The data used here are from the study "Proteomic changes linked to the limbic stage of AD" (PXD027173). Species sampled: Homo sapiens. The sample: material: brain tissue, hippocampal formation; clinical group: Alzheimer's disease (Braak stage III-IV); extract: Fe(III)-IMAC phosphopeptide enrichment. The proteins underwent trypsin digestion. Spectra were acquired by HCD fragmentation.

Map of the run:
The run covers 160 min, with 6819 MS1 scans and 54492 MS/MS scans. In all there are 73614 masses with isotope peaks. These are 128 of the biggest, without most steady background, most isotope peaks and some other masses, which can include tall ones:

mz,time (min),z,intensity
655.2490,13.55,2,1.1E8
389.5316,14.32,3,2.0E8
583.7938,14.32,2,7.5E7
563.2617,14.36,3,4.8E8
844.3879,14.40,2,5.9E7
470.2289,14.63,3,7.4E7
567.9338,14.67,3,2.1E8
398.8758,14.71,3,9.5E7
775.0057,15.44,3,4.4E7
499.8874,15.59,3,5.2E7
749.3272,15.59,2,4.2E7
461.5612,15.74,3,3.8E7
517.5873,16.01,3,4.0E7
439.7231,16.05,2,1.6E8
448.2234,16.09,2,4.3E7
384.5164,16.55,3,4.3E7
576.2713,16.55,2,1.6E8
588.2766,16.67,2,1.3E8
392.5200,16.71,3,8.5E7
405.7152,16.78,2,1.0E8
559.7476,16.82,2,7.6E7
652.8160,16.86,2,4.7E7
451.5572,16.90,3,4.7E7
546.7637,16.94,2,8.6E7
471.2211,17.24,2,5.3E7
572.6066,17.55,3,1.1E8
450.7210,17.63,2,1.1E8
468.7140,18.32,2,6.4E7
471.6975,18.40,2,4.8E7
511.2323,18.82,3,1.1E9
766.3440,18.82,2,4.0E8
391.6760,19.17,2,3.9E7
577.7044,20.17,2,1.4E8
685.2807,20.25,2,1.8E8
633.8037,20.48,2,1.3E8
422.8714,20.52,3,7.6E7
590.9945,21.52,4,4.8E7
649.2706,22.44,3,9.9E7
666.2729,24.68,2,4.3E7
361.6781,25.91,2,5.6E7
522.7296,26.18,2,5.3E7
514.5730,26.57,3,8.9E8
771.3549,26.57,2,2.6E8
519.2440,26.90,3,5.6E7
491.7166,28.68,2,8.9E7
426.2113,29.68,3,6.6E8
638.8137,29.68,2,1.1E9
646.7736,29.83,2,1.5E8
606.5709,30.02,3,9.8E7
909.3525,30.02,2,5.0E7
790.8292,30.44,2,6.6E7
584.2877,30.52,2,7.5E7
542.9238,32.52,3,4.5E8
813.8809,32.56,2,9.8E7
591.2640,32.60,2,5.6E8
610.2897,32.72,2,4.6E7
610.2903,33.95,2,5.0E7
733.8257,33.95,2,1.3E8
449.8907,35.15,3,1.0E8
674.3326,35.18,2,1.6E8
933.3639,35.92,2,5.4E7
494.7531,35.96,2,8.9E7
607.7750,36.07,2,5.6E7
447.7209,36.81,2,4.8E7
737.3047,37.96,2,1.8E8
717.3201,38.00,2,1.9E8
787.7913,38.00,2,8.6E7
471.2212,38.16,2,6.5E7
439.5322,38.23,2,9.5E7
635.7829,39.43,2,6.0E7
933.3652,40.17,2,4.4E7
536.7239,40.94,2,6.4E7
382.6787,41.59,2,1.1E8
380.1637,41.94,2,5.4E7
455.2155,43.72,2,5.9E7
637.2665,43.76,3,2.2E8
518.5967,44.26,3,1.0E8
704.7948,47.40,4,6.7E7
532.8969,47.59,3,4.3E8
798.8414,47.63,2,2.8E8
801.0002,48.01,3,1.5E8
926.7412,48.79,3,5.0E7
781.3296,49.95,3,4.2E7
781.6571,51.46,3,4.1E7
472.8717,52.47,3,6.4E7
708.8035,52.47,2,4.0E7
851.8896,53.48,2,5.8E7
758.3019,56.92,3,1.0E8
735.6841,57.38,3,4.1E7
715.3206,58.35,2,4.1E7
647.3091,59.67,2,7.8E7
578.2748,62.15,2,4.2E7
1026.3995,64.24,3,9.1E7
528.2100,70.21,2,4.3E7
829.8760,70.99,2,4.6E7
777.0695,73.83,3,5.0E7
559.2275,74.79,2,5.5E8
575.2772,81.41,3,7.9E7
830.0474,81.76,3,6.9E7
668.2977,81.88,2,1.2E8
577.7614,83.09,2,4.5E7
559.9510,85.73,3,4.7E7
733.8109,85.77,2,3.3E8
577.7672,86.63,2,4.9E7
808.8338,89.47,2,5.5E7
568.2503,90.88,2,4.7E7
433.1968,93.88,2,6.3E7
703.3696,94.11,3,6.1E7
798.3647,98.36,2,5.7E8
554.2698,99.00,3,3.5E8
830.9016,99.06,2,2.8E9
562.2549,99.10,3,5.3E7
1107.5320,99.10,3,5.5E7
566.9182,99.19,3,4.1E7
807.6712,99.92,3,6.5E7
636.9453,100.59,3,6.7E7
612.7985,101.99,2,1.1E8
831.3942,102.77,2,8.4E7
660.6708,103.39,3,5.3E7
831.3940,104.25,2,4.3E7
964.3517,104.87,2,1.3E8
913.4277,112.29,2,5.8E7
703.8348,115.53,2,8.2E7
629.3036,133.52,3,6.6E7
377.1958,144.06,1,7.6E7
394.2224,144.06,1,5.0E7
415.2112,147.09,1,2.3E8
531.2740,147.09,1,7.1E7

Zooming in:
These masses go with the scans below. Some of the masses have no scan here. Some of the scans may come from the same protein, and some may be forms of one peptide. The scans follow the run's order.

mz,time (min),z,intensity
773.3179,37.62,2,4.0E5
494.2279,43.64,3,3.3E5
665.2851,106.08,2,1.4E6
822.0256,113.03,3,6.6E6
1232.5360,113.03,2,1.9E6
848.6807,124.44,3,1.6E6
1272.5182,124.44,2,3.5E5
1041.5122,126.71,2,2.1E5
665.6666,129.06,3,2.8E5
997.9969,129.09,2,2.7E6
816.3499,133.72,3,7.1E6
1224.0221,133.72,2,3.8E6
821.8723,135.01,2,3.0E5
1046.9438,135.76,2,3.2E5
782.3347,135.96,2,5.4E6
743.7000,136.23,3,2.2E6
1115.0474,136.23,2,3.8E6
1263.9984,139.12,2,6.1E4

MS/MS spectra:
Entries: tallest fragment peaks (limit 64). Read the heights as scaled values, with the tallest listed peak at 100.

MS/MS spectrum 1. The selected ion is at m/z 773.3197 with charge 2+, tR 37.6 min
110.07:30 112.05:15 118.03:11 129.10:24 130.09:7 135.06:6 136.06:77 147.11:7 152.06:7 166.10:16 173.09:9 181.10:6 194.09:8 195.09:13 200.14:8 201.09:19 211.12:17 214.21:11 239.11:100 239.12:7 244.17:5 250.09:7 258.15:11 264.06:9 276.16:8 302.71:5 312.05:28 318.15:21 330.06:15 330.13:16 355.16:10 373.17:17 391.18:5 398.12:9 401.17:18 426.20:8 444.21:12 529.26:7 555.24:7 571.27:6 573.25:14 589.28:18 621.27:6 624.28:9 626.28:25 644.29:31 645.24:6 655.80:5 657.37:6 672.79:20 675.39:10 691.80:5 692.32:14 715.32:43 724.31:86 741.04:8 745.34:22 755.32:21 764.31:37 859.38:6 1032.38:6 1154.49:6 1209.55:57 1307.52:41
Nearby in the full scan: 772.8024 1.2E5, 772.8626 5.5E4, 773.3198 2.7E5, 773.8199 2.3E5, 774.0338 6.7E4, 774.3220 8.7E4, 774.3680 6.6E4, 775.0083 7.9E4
Potential peptides:
1. HTPYYQS(ph)PTDEK (prob. 75%)
Source protein: Microtubule-associated protein 1B (MAP1B, P46821), if the peptide is right
Labelled peaks: Imm-H at 110.07; y1-H2O+ at 129.10; y1-NH3+ at 130.09; y1+ at 147.11; a2+ at 211.12; b2+ at 239.11; y2-H2O+ at 258.15; y2+ at 276.16; y3-H2O+ at 373.17; y3+ at 391.18; y5-H2O+ at 571.27; y5+ at 589.28; b5-H2O+ at 644.29; y11-H3PO4++ at 655.80; parent-H2O++ at 764.31; b7-H3PO4+ at 859.38; y10-H3PO4+ at 1209.55; y10+ at 1307.52

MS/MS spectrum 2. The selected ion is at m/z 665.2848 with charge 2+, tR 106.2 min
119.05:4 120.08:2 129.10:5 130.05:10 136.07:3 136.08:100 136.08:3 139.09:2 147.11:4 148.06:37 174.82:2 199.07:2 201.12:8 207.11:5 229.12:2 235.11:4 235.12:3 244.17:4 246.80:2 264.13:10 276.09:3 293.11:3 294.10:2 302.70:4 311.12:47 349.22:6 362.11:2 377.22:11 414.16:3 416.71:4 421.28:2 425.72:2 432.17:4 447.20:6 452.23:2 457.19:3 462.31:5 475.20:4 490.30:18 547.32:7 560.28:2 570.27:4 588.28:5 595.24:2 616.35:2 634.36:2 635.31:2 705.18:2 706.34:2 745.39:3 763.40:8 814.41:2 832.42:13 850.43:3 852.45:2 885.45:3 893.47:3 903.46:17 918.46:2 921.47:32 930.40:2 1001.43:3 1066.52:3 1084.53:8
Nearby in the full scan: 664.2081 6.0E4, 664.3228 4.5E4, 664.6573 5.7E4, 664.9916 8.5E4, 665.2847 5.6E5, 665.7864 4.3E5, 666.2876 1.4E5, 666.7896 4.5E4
Potential peptides:
1. S(ph)PPLIGSESAYE (prob. 99%)
Source protein: Microtubule-associated protein 1B (MAP1B, P46821)
Labelled peaks: y1-H2O+ at 130.05; Imm-Y at 136.08; y1+ at 148.06; internal-AY-CO at 207.11; internal-AY at 235.11; b3-H3PO4+ at 264.13; y2-H2O+ at 293.11; y2+ at 311.12; b3+ at 362.11; b4-H3PO4+ at 377.22; internal-PPLI at 421.28; a4+ at 447.20; b4-H2O+ at 457.19; b4+ at 475.20; b5-H3PO4+ at 490.30; b6-H3PO4+ at 547.32; a5+ at 560.28; b5-H2O+ at 570.27; b5+ at 588.28; b7-H3PO4+ at 634.36; b8-H3PO4+ at 763.40; b9-H3PO4+ at 850.43; b10-H3PO4+ at 921.47; b9-H2O+ at 930.40; b10-H2O+ at 1001.43; b11-H3PO4+ at 1084.53

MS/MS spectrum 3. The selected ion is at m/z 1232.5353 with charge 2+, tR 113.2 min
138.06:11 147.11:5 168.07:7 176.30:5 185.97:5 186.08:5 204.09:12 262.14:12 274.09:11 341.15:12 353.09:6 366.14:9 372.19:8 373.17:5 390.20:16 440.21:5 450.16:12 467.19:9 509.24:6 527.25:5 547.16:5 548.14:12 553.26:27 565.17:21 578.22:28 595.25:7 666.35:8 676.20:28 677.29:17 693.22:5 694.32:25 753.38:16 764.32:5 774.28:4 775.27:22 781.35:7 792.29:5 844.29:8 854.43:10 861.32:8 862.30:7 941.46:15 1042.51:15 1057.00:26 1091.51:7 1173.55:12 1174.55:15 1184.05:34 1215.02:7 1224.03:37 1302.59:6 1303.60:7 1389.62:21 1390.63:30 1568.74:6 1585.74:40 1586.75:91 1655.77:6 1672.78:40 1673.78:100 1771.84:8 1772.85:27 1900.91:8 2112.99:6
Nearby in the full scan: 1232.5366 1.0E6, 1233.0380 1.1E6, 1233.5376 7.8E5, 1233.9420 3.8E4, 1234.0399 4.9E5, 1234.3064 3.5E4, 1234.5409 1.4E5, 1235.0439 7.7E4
Potential peptides:
1. QGS(ph)PDQVSPVSEMTSTSLYQDK (prob. 99%)
Source protein: Microtubule-associated protein 1B (MAP1B, P46821)
Labelled peaks: y1+ at 147.11; y2+ at 262.14; internal-PDQ at 341.15; b3+ at 353.09; y3-H2O+ at 372.19; y3-NH3+ at 373.17; y3+ at 390.20; internal-PDQV at 440.21; b5-H3PO4+ at 467.19; internal-PDQVS at 527.25; b5-H2O+ at 547.16; b5-NH3+ at 548.14; y4+ at 553.26; b5+ at 565.17; b6-H3PO4+ at 595.25; y5+ at 666.35; b6-NH3+ at 676.20; b6+ at 693.22; b7-H3PO4+ at 694.32; y6+ at 753.38; b7-H2O+ at 774.28; b7-NH3+ at 775.27; b8-H3PO4+ at 781.35; b7+ at 792.29; y7+ at 854.43; b8-H2O+ at 861.32; b8-NH3+ at 862.30; y8+ at 941.46; y9+ at 1042.51; y10+ at 1173.55; y10+ isotope at 1174.55; parent-NH3++ at 1224.03; y11+ at 1302.59; y11+ isotope at 1303.60; y12+ at 1389.62; y12+ isotope at 1390.63; y14+ at 1585.74; y15+ at 1672.78; y16+ at 1771.84

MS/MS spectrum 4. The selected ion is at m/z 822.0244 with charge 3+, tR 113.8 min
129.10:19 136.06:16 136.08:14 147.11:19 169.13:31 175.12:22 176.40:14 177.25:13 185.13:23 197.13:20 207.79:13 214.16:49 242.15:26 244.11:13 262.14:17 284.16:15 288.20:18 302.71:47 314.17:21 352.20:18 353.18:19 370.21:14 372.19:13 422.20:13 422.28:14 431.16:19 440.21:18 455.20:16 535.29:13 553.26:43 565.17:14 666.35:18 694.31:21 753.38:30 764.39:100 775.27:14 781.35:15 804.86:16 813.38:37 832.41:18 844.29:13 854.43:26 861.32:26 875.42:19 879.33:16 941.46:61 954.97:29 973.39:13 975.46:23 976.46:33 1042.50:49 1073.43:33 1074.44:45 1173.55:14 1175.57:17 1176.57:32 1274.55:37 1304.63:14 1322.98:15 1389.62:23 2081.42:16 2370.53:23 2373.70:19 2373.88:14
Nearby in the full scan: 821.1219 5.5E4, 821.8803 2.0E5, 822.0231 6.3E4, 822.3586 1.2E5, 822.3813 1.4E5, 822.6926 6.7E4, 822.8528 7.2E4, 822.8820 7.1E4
Same neutral mass as scan 3, in a different charge state. Shared peaks include scan 3's y4+, y5+, y6+, y7+, y8+, y9+, y10+ and y12+.
Potential peptides:
1. QGS(ph)PDQVSPVSEMTSTSLYQDK (prob. 98%)
Source protein: Microtubule-associated protein 1B (MAP1B, P46821)
Labelled peaks: y1-H2O+ at 129.10; Imm-Y at 136.08; y1+ at 147.11; y2+ at 262.14; internal-VSP at 284.16; y3-H2O+ at 372.19; internal-PDQV at 440.21; y4+ at 553.26; b5+ at 565.17; y5+ at 666.35; b7-H3PO4+ at 694.31; y6+ at 753.38; b7-NH3+ at 775.27; b8-H3PO4+ at 781.35; y7+ at 854.43; b8-H2O+ at 861.32; b8+ at 879.33; y8+ at 941.46; y9+ at 1042.50; y10+ at 1173.55; y12+ at 1389.62

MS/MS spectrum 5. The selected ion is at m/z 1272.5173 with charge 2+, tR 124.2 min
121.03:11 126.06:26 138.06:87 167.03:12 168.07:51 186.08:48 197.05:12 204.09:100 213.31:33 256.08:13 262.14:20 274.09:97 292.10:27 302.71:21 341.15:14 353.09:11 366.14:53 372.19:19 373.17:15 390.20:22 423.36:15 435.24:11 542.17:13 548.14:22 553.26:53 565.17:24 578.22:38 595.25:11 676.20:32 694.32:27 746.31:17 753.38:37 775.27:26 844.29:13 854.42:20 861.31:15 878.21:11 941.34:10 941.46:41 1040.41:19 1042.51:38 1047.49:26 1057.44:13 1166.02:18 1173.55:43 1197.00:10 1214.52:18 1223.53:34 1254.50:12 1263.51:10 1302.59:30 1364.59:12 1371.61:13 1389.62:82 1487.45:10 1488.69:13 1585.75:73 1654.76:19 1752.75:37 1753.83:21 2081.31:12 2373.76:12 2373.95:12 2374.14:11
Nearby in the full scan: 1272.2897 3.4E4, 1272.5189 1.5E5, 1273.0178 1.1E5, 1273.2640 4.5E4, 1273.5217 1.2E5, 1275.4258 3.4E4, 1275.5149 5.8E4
Compared with scan 3, this peptide measures about 79.96 Da heavier. Shared peaks include scan 3's y6+, y7+, y8+, y9+, y10+, y11+, y12+ and y14+. Shifted by that mass: scan 3's y15+ to 1752.75.
Potential peptides:
1. QGS(ph)PDQVS(ph)PVSEMTSTSLYQDK (prob. 99%)
Source protein: Microtubule-associated protein 1B (MAP1B, P46821)
Labelled peaks: y2+ at 262.14; internal-PDQ at 341.15; b3+ at 353.09; y3-H2O+ at 372.19; y3-NH3+ at 373.17; y3+ at 390.20; b5-NH3+ at 548.14; y4+ at 553.26; b5+ at 565.17; b6-H3PO4+ at 595.25; b6-NH3+ at 676.20; b7-H3PO4+ at 694.32; y6+ at 753.38; b7-NH3+ at 775.27; y7+ at 854.42; b8-H3PO4+ at 861.31; y8+ at 941.46; y9+ at 1042.51; y19-H3PO4++ at 1047.49; b10-H3PO4+ at 1057.44; y10+ at 1173.55; parent-H3PO4++ at 1223.53; parent-H2O++ at 1263.51; y11+ at 1302.59; y12-H2O+ at 1371.61; y12+ at 1389.62; y13+ at 1488.69; y14+ at 1585.75; y15-H3PO4+ at 1654.76; y15+ at 1752.75; y16-H3PO4+ at 1753.83

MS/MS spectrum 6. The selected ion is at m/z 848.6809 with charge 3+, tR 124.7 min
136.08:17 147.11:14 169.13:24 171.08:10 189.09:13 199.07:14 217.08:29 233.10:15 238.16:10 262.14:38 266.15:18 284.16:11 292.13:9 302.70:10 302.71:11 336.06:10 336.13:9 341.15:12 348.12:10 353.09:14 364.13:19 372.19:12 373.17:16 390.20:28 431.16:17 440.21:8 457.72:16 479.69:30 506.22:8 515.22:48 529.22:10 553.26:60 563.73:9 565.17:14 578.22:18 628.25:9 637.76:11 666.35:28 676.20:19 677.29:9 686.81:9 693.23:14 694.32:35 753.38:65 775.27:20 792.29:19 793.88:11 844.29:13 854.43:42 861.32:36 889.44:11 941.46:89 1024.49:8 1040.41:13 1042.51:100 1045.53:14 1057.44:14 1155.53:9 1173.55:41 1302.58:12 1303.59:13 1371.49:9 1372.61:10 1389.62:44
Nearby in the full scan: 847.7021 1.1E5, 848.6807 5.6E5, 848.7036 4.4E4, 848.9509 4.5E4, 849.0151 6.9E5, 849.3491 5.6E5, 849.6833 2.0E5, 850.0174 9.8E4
The same neutral mass as scan 5, in a different charge state. Shared peaks include that scan's y4+, y6+, y7+, y8+, y9+, y10+, y11+ and y12+.
Potential peptides:
1. QGS(ph)PDQVS(ph)PVSEMTSTSLYQDK (prob. 99%)
Source protein: Microtubule-associated protein 1B (MAP1B, P46821)
Labelled peaks: Imm-Y at 136.08; y1+ at 147.11; internal-TS-H2O at 171.08; internal-TS at 189.09; internal-SE-H2O at 199.07; internal-SE at 217.08; internal-MT at 233.10; y2+ at 262.14; internal-PVS-H2O at 266.15; internal-PVS at 284.16; internal-YQ at 292.13; b3-NH3+ at 336.06; internal-PDQ at 341.15; internal-SEM at 348.12; b3+ at 353.09; internal-VS(ph)P at 364.13; y3-H2O+ at 372.19; y3-NH3+ at 373.17; y3+ at 390.20; internal-PDQV at 440.21; y4+ at 553.26; b5+ at 565.17; y5+ at 666.35; b6-NH3+ at 676.20; b6+ at 693.23; b7-H3PO4+ at 694.32; y6+ at 753.38; b7-NH3+ at 775.27; b7+ at 792.29; y7+ at 854.43; b8-H3PO4+ at 861.32; y8+ at 941.46; y9-H2O+ at 1024.49; y9+ at 1042.51; b10-H3PO4+ at 1057.44; y10-H2O+ at 1155.53; y10+ at 1173.55; y11+ at 1302.58; y11+ isotope at 1303.59; b12+ at 1371.49; y12+ at 1389.62

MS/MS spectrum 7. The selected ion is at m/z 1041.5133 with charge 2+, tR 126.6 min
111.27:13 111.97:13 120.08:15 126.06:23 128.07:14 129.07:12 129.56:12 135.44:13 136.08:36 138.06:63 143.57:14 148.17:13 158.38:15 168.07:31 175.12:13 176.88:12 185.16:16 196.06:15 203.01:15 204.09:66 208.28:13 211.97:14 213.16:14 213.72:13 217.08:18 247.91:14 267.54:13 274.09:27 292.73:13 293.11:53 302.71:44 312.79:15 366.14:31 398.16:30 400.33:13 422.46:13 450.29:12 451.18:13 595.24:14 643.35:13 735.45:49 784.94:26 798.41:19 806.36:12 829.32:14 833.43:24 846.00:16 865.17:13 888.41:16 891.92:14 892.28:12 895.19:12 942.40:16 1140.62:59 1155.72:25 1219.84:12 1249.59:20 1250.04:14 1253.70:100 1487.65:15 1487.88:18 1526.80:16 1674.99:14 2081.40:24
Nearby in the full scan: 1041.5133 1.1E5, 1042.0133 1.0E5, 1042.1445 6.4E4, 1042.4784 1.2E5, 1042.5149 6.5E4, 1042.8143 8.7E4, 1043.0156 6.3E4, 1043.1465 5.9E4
Potential peptides:
1. VLSPLRS(ph)PPLIGSESAYES (prob. 55%)
2. VLS(ph)PLRSPPLIGSESAYES (prob. 30%)
Too few site-determining ions to place the modification firmly.
Source protein: Microtubule-associated protein 1B (MAP1B, P46821)
Labelled peaks, taking the likeliest candidate: Imm-Y at 136.08; a2+ at 185.16; b2+ at 213.16; y2-H2O+ at 217.08; y3+ at 398.16; y4-H2O+ at 451.18; b7-H3PO4+ at 735.45; b15-H2O++ at 798.41; y8+ at 829.32; b7+ at 833.43; y16++ at 891.92; y9+ at 942.40; b10+ at 1140.62; b11-H3PO4+ at 1155.72; y12+ at 1249.59; b11+ at 1253.70; b14+ at 1526.80

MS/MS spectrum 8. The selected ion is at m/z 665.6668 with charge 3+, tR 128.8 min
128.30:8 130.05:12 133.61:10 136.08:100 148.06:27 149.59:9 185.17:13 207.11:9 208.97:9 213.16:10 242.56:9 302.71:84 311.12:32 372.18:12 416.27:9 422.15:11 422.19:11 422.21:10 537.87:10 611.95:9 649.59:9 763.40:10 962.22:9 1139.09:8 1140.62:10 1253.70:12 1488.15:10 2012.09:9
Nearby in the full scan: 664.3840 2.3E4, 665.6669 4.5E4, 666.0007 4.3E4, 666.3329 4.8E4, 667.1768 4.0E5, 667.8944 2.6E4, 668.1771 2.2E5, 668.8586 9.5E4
Against scan 2, this peptide measures about 665.42 Da heavier. Recurring here: that scan's y1+ and y2+. Shifted by that mass: that scan's b4+ to 1140.62 (b10+ here), b5+ to 1253.70 (b11+ here).
Potential peptides:
1. VLSPLRS(ph)PPLIGSESAYE (prob. 55%)
2. VLS(ph)PLRSPPLIGSESAYE (prob. 35%)
Too few site-determining ions to place the modification firmly.
Source protein: Microtubule-associated protein 1B (MAP1B, P46821)
Labelled peaks, taking the likeliest candidate: y1-H2O+ at 130.05; Imm-Y at 136.08; y1+ at 148.06; a2+ at 185.17; b2+ at 213.16; y2+ at 311.12; b10+ at 1140.62; b11+ at 1253.70

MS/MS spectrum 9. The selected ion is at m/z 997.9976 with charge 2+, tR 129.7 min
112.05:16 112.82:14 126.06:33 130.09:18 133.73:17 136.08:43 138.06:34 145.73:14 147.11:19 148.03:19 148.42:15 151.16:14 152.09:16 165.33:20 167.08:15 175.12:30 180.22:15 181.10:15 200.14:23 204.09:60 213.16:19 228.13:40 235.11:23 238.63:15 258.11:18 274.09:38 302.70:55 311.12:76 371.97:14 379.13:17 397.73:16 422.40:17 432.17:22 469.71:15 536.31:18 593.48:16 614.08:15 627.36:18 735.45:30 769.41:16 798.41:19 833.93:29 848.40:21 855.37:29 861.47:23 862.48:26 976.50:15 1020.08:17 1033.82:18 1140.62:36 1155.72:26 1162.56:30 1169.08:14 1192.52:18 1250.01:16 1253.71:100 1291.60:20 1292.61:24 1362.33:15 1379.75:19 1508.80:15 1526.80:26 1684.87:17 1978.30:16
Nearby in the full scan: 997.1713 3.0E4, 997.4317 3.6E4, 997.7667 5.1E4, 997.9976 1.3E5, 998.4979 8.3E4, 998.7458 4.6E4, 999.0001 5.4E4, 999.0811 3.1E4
Against scan 2, this peptide measures about 665.43 Da heavier. The peaks in common include that scan's y2+. Shifted by that mass: that scan's b4+ to 1140.62 (b10+ here), b5+ to 1253.71 (b11+ here).
Potential peptides:
1. VLSPLRS(ph)PPLIGSESAYE (prob. 60%)
2. VLS(ph)PLRSPPLIGSESAYE (prob. 10%)
Too few site-determining ions to place the modification firmly.
Source protein: Microtubule-associated protein 1B (MAP1B, P46821), if the peptide is right
Labelled peaks, taking the likeliest candidate: Imm-Y at 136.08; b2+ at 213.16; y2+ at 311.12; b11++ at 627.36; b7-H3PO4+ at 735.45; b15-H2O++ at 798.41; b16-H2O++ at 833.93; y15++ at 848.40; y8+ at 855.37; b10+ at 1140.62; b11-H3PO4+ at 1155.72; y11+ at 1162.56; b11+ at 1253.71; b13-H2O+ at 1379.75; b14-H2O+ at 1508.80; b14+ at 1526.80; b16+ at 1684.87

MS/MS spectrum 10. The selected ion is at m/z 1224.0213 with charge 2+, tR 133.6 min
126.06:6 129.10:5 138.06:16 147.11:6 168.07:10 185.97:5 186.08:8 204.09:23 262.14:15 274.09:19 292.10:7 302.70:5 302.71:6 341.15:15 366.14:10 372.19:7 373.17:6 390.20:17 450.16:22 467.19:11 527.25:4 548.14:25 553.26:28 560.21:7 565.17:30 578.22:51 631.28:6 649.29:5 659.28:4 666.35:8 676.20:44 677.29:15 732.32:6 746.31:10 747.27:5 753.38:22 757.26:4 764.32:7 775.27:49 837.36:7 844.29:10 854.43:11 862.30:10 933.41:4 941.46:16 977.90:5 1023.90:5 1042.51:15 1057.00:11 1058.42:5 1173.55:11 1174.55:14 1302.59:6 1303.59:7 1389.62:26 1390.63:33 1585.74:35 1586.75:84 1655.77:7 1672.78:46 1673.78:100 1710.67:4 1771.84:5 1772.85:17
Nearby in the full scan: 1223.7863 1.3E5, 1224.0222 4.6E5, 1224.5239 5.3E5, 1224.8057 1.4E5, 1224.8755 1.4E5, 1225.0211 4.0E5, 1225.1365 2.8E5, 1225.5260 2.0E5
Relative to scan 4, the neutral mass is about 17.02 Da lighter. Shared peaks include scan 4's y4+, y5+, y6+, y7+, y8+, y9+, y10+ and y12+. Shifted by that mass: that scan's b5+ to 548.14, b8+ to 862.30.
Potential peptides:
1. (pyro)-QGS(ph)PDQVSPVSEMTSTSLYQDK (prob. 99%)
Source protein: Microtubule-associated protein 1B (MAP1B, P46821)
Labelled peaks: y1-H2O+ at 129.10; y1+ at 147.11; y2+ at 262.14; internal-PDQ at 341.15; y3-H2O+ at 372.19; y3-NH3+ at 373.17; y3+ at 390.20; b5-H3PO4+ at 450.16; internal-PDQVS at 527.25; b5+ at 548.14; y4+ at 553.26; b6-H3PO4+ at 578.22; y5+ at 666.35; b6+ at 676.20; b7-H3PO4+ at 677.29; a7+ at 747.27; y6+ at 753.38; b7-H2O+ at 757.26; b8-H3PO4+ at 764.32; b7+ at 775.27; b8-H2O+ at 844.29; y7+ at 854.43; b8+ at 862.30; y8+ at 941.46; y9+ at 1042.51; b10+ at 1058.42; y10+ at 1173.55; y10+ isotope at 1174.55; y11+ at 1302.59; y11+ isotope at 1303.59; y12+ at 1389.62; y12+ isotope at 1390.63; y14+ at 1585.74; y15+ at 1672.78; y16+ at 1771.84

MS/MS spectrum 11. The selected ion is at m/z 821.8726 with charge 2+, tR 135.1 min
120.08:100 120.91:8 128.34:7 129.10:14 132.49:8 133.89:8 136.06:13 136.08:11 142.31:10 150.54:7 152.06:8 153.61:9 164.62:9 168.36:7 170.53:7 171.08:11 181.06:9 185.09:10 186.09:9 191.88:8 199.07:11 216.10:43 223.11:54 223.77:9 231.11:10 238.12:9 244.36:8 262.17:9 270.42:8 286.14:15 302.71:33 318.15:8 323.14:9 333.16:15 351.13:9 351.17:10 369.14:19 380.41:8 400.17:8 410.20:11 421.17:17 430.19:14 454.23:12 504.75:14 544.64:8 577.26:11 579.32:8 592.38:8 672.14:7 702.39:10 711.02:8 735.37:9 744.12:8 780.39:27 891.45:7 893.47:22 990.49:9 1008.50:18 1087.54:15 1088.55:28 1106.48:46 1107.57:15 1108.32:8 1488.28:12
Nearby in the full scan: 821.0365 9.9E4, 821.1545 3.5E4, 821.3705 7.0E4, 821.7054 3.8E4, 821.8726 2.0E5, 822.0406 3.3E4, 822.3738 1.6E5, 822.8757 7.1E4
Potential peptides:
1. LGDVS(ph)PTQIDVSQFG (prob. 95%)
Source protein: Microtubule-associated protein 1B (MAP1B, P46821)
Labelled peaks: Imm-F at 120.08; y2+ at 223.11; b3+ at 286.14; y3-H2O+ at 333.16; y3+ at 351.17; y4-NH3+ at 421.17; internal-DVSQ at 430.19; b5-H3PO4+ at 454.23; b8-H3PO4+ at 780.39; b9-H3PO4+ at 893.47; b10-H3PO4+ at 1008.50; b10+ at 1106.48; b11-H3PO4+ at 1107.57

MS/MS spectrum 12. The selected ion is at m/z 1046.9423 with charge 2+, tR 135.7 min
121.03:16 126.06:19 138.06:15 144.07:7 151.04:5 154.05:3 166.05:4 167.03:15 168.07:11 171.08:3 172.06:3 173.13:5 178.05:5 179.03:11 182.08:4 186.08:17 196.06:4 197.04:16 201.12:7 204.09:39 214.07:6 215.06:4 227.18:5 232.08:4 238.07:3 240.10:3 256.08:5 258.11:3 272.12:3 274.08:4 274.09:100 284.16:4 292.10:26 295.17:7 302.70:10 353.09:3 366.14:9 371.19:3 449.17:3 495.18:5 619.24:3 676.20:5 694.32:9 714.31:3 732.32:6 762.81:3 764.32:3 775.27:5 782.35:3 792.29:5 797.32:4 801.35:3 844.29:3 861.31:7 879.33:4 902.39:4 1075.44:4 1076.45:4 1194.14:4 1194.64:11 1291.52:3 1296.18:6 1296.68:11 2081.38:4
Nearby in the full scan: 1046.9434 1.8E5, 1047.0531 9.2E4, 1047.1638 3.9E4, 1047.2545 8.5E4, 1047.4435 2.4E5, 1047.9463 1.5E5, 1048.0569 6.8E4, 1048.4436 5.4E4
Relative to scan 4, the neutral mass is about 371.18 Da lighter. Recurring here: that scan's b8+. Moved by the same mass: scan 4's y4+ to 182.08 (y1+ here), y5+ to 295.17 (y2+ here).
Potential peptides:
1. QGS(ph)PDQVSPVSEMTSTSLY (prob. 90%)
Source protein: Microtubule-associated protein 1B (MAP1B, P46821)
Labelled peaks: y1+ at 182.08; y2+ at 295.17; b3+ at 353.09; b6-NH3+ at 676.20; b7-H3PO4+ at 694.32; b7-NH3+ at 775.27; b7+ at 792.29; b8-H2O+ at 861.31; b8+ at 879.33; b10+ at 1075.44; b10+ isotope at 1076.45; b12+ at 1291.52

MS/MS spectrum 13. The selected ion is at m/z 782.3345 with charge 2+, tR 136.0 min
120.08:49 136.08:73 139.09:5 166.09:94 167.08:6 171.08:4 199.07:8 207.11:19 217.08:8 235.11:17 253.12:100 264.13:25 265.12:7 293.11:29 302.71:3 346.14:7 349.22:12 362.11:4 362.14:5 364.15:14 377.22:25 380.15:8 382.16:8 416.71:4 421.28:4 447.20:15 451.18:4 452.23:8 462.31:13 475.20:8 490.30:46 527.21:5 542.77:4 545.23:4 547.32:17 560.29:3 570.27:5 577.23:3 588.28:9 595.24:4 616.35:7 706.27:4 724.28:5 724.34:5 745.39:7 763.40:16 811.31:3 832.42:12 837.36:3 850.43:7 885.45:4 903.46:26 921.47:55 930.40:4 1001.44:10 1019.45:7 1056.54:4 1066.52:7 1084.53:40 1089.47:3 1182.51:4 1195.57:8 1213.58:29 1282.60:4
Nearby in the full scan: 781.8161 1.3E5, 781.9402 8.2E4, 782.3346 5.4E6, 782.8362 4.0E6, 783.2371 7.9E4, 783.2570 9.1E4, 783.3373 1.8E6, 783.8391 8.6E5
Relative to scan 2, the neutral mass is about 234.10 Da heavier. Shared peaks include that scan's b3+, b4+ and b5+. Moved by the same mass: that scan's y1+ to 382.16 (y3+ here), y2+ to 545.23 (y4+ here).
Potential peptides:
1. S(ph)PPLIGSESAYESF (prob. 99%)
Source protein: Microtubule-associated protein 1B (MAP1B, P46821)
Labelled peaks: Imm-F at 120.08; Imm-Y at 136.08; y1+ at 166.09; b2-H3PO4+ at 167.08; internal-SE-H2O at 199.07; internal-SE at 217.08; y2-H2O+ at 235.11; y2+ at 253.12; b3-H3PO4+ at 264.13; internal-YE-CO at 265.12; internal-YE at 293.11; b3+ at 362.11; internal-YES-H2O at 362.14; y3-H2O+ at 364.15; b4-H3PO4+ at 377.22; internal-YES at 380.15; y3+ at 382.16; internal-PPLI at 421.28; a4+ at 447.20; internal-ESAY at 451.18; b4+ at 475.20; b5-H3PO4+ at 490.30; y4-H2O+ at 527.21; y4+ at 545.23; b6-H3PO4+ at 547.32; a5+ at 560.29; b5-H2O+ at 570.27; b5+ at 588.28; b8-H3PO4+ at 763.40; b9-H3PO4+ at 850.43; b10-H3PO4+ at 921.47; b9-H2O+ at 930.40; b10-H2O+ at 1001.44; b10+ at 1019.45; b11-H3PO4+ at 1084.53; y10+ at 1089.47; b11+ at 1182.51; b12-H3PO4+ at 1213.58

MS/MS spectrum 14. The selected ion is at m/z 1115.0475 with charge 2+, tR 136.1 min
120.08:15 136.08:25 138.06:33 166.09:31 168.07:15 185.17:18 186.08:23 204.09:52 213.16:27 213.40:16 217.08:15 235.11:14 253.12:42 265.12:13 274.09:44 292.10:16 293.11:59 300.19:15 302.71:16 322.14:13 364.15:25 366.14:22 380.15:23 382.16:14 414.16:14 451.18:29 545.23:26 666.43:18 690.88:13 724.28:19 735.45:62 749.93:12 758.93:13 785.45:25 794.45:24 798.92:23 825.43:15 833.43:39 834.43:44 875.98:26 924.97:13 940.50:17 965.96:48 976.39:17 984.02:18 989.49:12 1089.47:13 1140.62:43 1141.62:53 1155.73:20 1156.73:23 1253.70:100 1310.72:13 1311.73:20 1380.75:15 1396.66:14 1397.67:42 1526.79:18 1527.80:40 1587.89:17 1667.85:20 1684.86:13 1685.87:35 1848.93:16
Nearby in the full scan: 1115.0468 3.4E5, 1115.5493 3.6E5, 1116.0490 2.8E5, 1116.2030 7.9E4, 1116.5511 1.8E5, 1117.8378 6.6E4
Relative to scan 13, the neutral mass is about 665.43 Da heavier. Recurring here: scan 13's y1+, y2+, y3+, y4+ and y10+. Shifted by that mass: that scan's b4+ to 1140.62 (b10+ here), b5+ to 1253.70 (b11+ here), b10+ to 1684.86 (b16+ here).
Potential peptides:
1. VLSPLRS(ph)PPLIGSESAYESF (prob. 98%)
Source protein: Microtubule-associated protein 1B (MAP1B, P46821)
Labelled peaks: Imm-F at 120.08; Imm-Y at 136.08; y1+ at 166.09; a2+ at 185.17; b2+ at 213.16; internal-SE at 217.08; y2-H2O+ at 235.11; y2+ at 253.12; internal-YE-CO at 265.12; internal-YE at 293.11; b3+ at 300.19; internal-SAY at 322.14; y3-H2O+ at 364.15; internal-YES at 380.15; y3+ at 382.16; internal-ESAY at 451.18; y4+ at 545.23; b6+ at 666.43; b7-H3PO4+ at 735.45; b7+ at 833.43; b16-NH3++ at 834.43; y9+ at 976.39; y10+ at 1089.47; b10+ at 1140.62; b10+ isotope at 1141.62; b11-H3PO4+ at 1155.73; b11-H3PO4+ isotope at 1156.73; b11+ at 1253.70; b12+ at 1310.72; b12+ isotope at 1311.73; y13+ at 1396.66; b14+ at 1526.79; b16-NH3+ at 1667.85; b16+ at 1684.86

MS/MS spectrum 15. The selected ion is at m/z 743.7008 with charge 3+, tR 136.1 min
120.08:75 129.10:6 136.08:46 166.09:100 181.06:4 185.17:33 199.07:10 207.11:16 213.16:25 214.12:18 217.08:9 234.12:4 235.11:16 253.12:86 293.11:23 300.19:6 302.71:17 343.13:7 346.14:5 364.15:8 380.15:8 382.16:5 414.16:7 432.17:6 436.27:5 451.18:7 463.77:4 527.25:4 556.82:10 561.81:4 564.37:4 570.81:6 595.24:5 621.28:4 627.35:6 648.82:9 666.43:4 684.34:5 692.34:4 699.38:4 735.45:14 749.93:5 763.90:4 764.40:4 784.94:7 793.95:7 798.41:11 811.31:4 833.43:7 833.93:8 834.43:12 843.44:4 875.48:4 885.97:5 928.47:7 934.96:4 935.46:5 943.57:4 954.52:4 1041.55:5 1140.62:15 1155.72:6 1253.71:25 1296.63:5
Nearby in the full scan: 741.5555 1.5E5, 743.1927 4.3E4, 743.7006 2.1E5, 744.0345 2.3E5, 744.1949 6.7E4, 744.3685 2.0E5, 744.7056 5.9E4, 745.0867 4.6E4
The same neutral mass as scan 14, at another charge and at about the same time. The peaks in common include that scan's b3+, b6+, b7+, b10+, b11+, y1+, y2+ and y3+.
Potential peptides:
1. VLSPLRS(ph)PPLIGSESAYESF (prob. 98%)
Source protein: Microtubule-associated protein 1B (MAP1B, P46821)
Labelled peaks: Imm-F at 120.08; Imm-Y at 136.08; y1+ at 166.09; a2+ at 185.17; internal-SE-H2O at 199.07; b2+ at 213.16; internal-SE at 217.08; y2-H2O+ at 235.11; y2+ at 253.12; internal-YE at 293.11; b3+ at 300.19; y3-H2O+ at 364.15; internal-YES at 380.15; y3+ at 382.16; internal-ESAY at 451.18; b10-H2O++ at 561.81; b10++ at 570.81; b11++ at 627.35; b6+ at 666.43; b13++ at 699.38; b7-H3PO4+ at 735.45; b14++ at 763.90; b14++ isotope at 764.40; b16-H3PO4++ at 793.95; b15-H2O++ at 798.41; b7+ at 833.43; b16-H2O++ at 833.93; b16-H2O++ isotope at 834.43; b17-H3PO4++ at 875.48; b10+ at 1140.62; b11-H3PO4+ at 1155.72; b11+ at 1253.71

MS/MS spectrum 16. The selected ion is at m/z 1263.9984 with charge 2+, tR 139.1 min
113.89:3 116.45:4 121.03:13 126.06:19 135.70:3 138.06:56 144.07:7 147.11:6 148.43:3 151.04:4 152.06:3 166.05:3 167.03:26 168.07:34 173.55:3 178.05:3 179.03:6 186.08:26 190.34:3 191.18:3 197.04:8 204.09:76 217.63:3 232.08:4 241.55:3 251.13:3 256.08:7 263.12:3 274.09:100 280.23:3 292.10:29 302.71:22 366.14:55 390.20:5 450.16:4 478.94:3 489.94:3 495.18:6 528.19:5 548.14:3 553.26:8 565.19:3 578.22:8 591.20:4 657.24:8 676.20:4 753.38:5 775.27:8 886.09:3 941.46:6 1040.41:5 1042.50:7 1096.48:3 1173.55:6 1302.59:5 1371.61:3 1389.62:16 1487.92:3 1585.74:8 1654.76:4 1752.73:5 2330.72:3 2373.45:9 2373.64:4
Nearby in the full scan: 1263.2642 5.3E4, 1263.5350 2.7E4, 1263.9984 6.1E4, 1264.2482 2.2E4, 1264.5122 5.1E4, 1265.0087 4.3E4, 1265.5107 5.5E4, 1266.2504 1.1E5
Relative to scan 10, the neutral mass is about 79.95 Da heavier. The peaks in common include scan 10's y4+, y6+, y8+, y9+, y10+, y11+, y12+ and y14+. Moved by the same mass: scan 10's y15+ to 1752.73.
Potential peptides:
1. (pyro)-QGS(ph)PDQVS(ph)PVSEMTSTSLYQDK (prob. 99%)
Source protein: Microtubule-associated protein 1B (MAP1B, P46821)
Labelled peaks: y1+ at 147.11; y3+ at 390.20; b5-H3PO4+ at 450.16; b5+ at 548.14; y4+ at 553.26; b6-H3PO4+ at 578.22; b6+ at 676.20; y6+ at 753.38; b7+ at 775.27; y8+ at 941.46; b10-H3PO4+ at 1040.41; y9+ at 1042.50; y19++ at 1096.48; y10+ at 1173.55; y11+ at 1302.59; y12-H2O+ at 1371.61; y12+ at 1389.62; y14+ at 1585.74; y15-H3PO4+ at 1654.76; y15+ at 1752.73

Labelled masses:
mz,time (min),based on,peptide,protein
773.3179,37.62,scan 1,HTPYYQS(ph)PTDEK (uncertain),"MAP1B, if the peptide is right"
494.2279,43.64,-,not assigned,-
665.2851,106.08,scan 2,S(ph)PPLIGSESAYE,MAP1B
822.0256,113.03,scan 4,QGS(ph)PDQVSPVSEMTSTSLYQDK,MAP1B
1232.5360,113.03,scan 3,QGS(ph)PDQVSPVSEMTSTSLYQDK,MAP1B
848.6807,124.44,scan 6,QGS(ph)PDQVS(ph)PVSEMTSTSLYQDK,MAP1B
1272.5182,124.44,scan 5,QGS(ph)PDQVS(ph)PVSEMTSTSLYQDK,MAP1B
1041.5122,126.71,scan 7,VLSPLRS(ph)PPLIGSESAYES (site uncertain),MAP1B
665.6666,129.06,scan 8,VLSPLRS(ph)PPLIGSESAYE (site uncertain),MAP1B
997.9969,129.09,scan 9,VLSPLRS(ph)PPLIGSESAYE (uncertain),"MAP1B, if the peptide is right"
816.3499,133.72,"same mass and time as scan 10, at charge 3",(pyro)-QGS(ph)PDQVSPVSEMTSTSLYQDK,MAP1B
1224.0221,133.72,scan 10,(pyro)-QGS(ph)PDQVSPVSEMTSTSLYQDK,MAP1B
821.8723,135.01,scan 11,LGDVS(ph)PTQIDVSQFG,MAP1B
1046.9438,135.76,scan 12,QGS(ph)PDQVSPVSEMTSTSLY,MAP1B
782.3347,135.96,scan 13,S(ph)PPLIGSESAYESF,MAP1B
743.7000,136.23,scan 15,VLSPLRS(ph)PPLIGSESAYESF,MAP1B
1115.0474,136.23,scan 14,VLSPLRS(ph)PPLIGSESAYESF,MAP1B
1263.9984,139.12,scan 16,(pyro)-QGS(ph)PDQVS(ph)PVSEMTSTSLYQDK,MAP1B

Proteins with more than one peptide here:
- Scans 2, 3, 4, 5, 6, 7, 8, 10, 11, 12, 13, 14, 15 and 16: 8 peptides of Microtubule-associated protein 1B (MAP1B, P46821). These scans cover residues 1394-1413, 1436-1457 and 1497-1511 of its 2468 residues. Scans 1 and 9 may belong here too.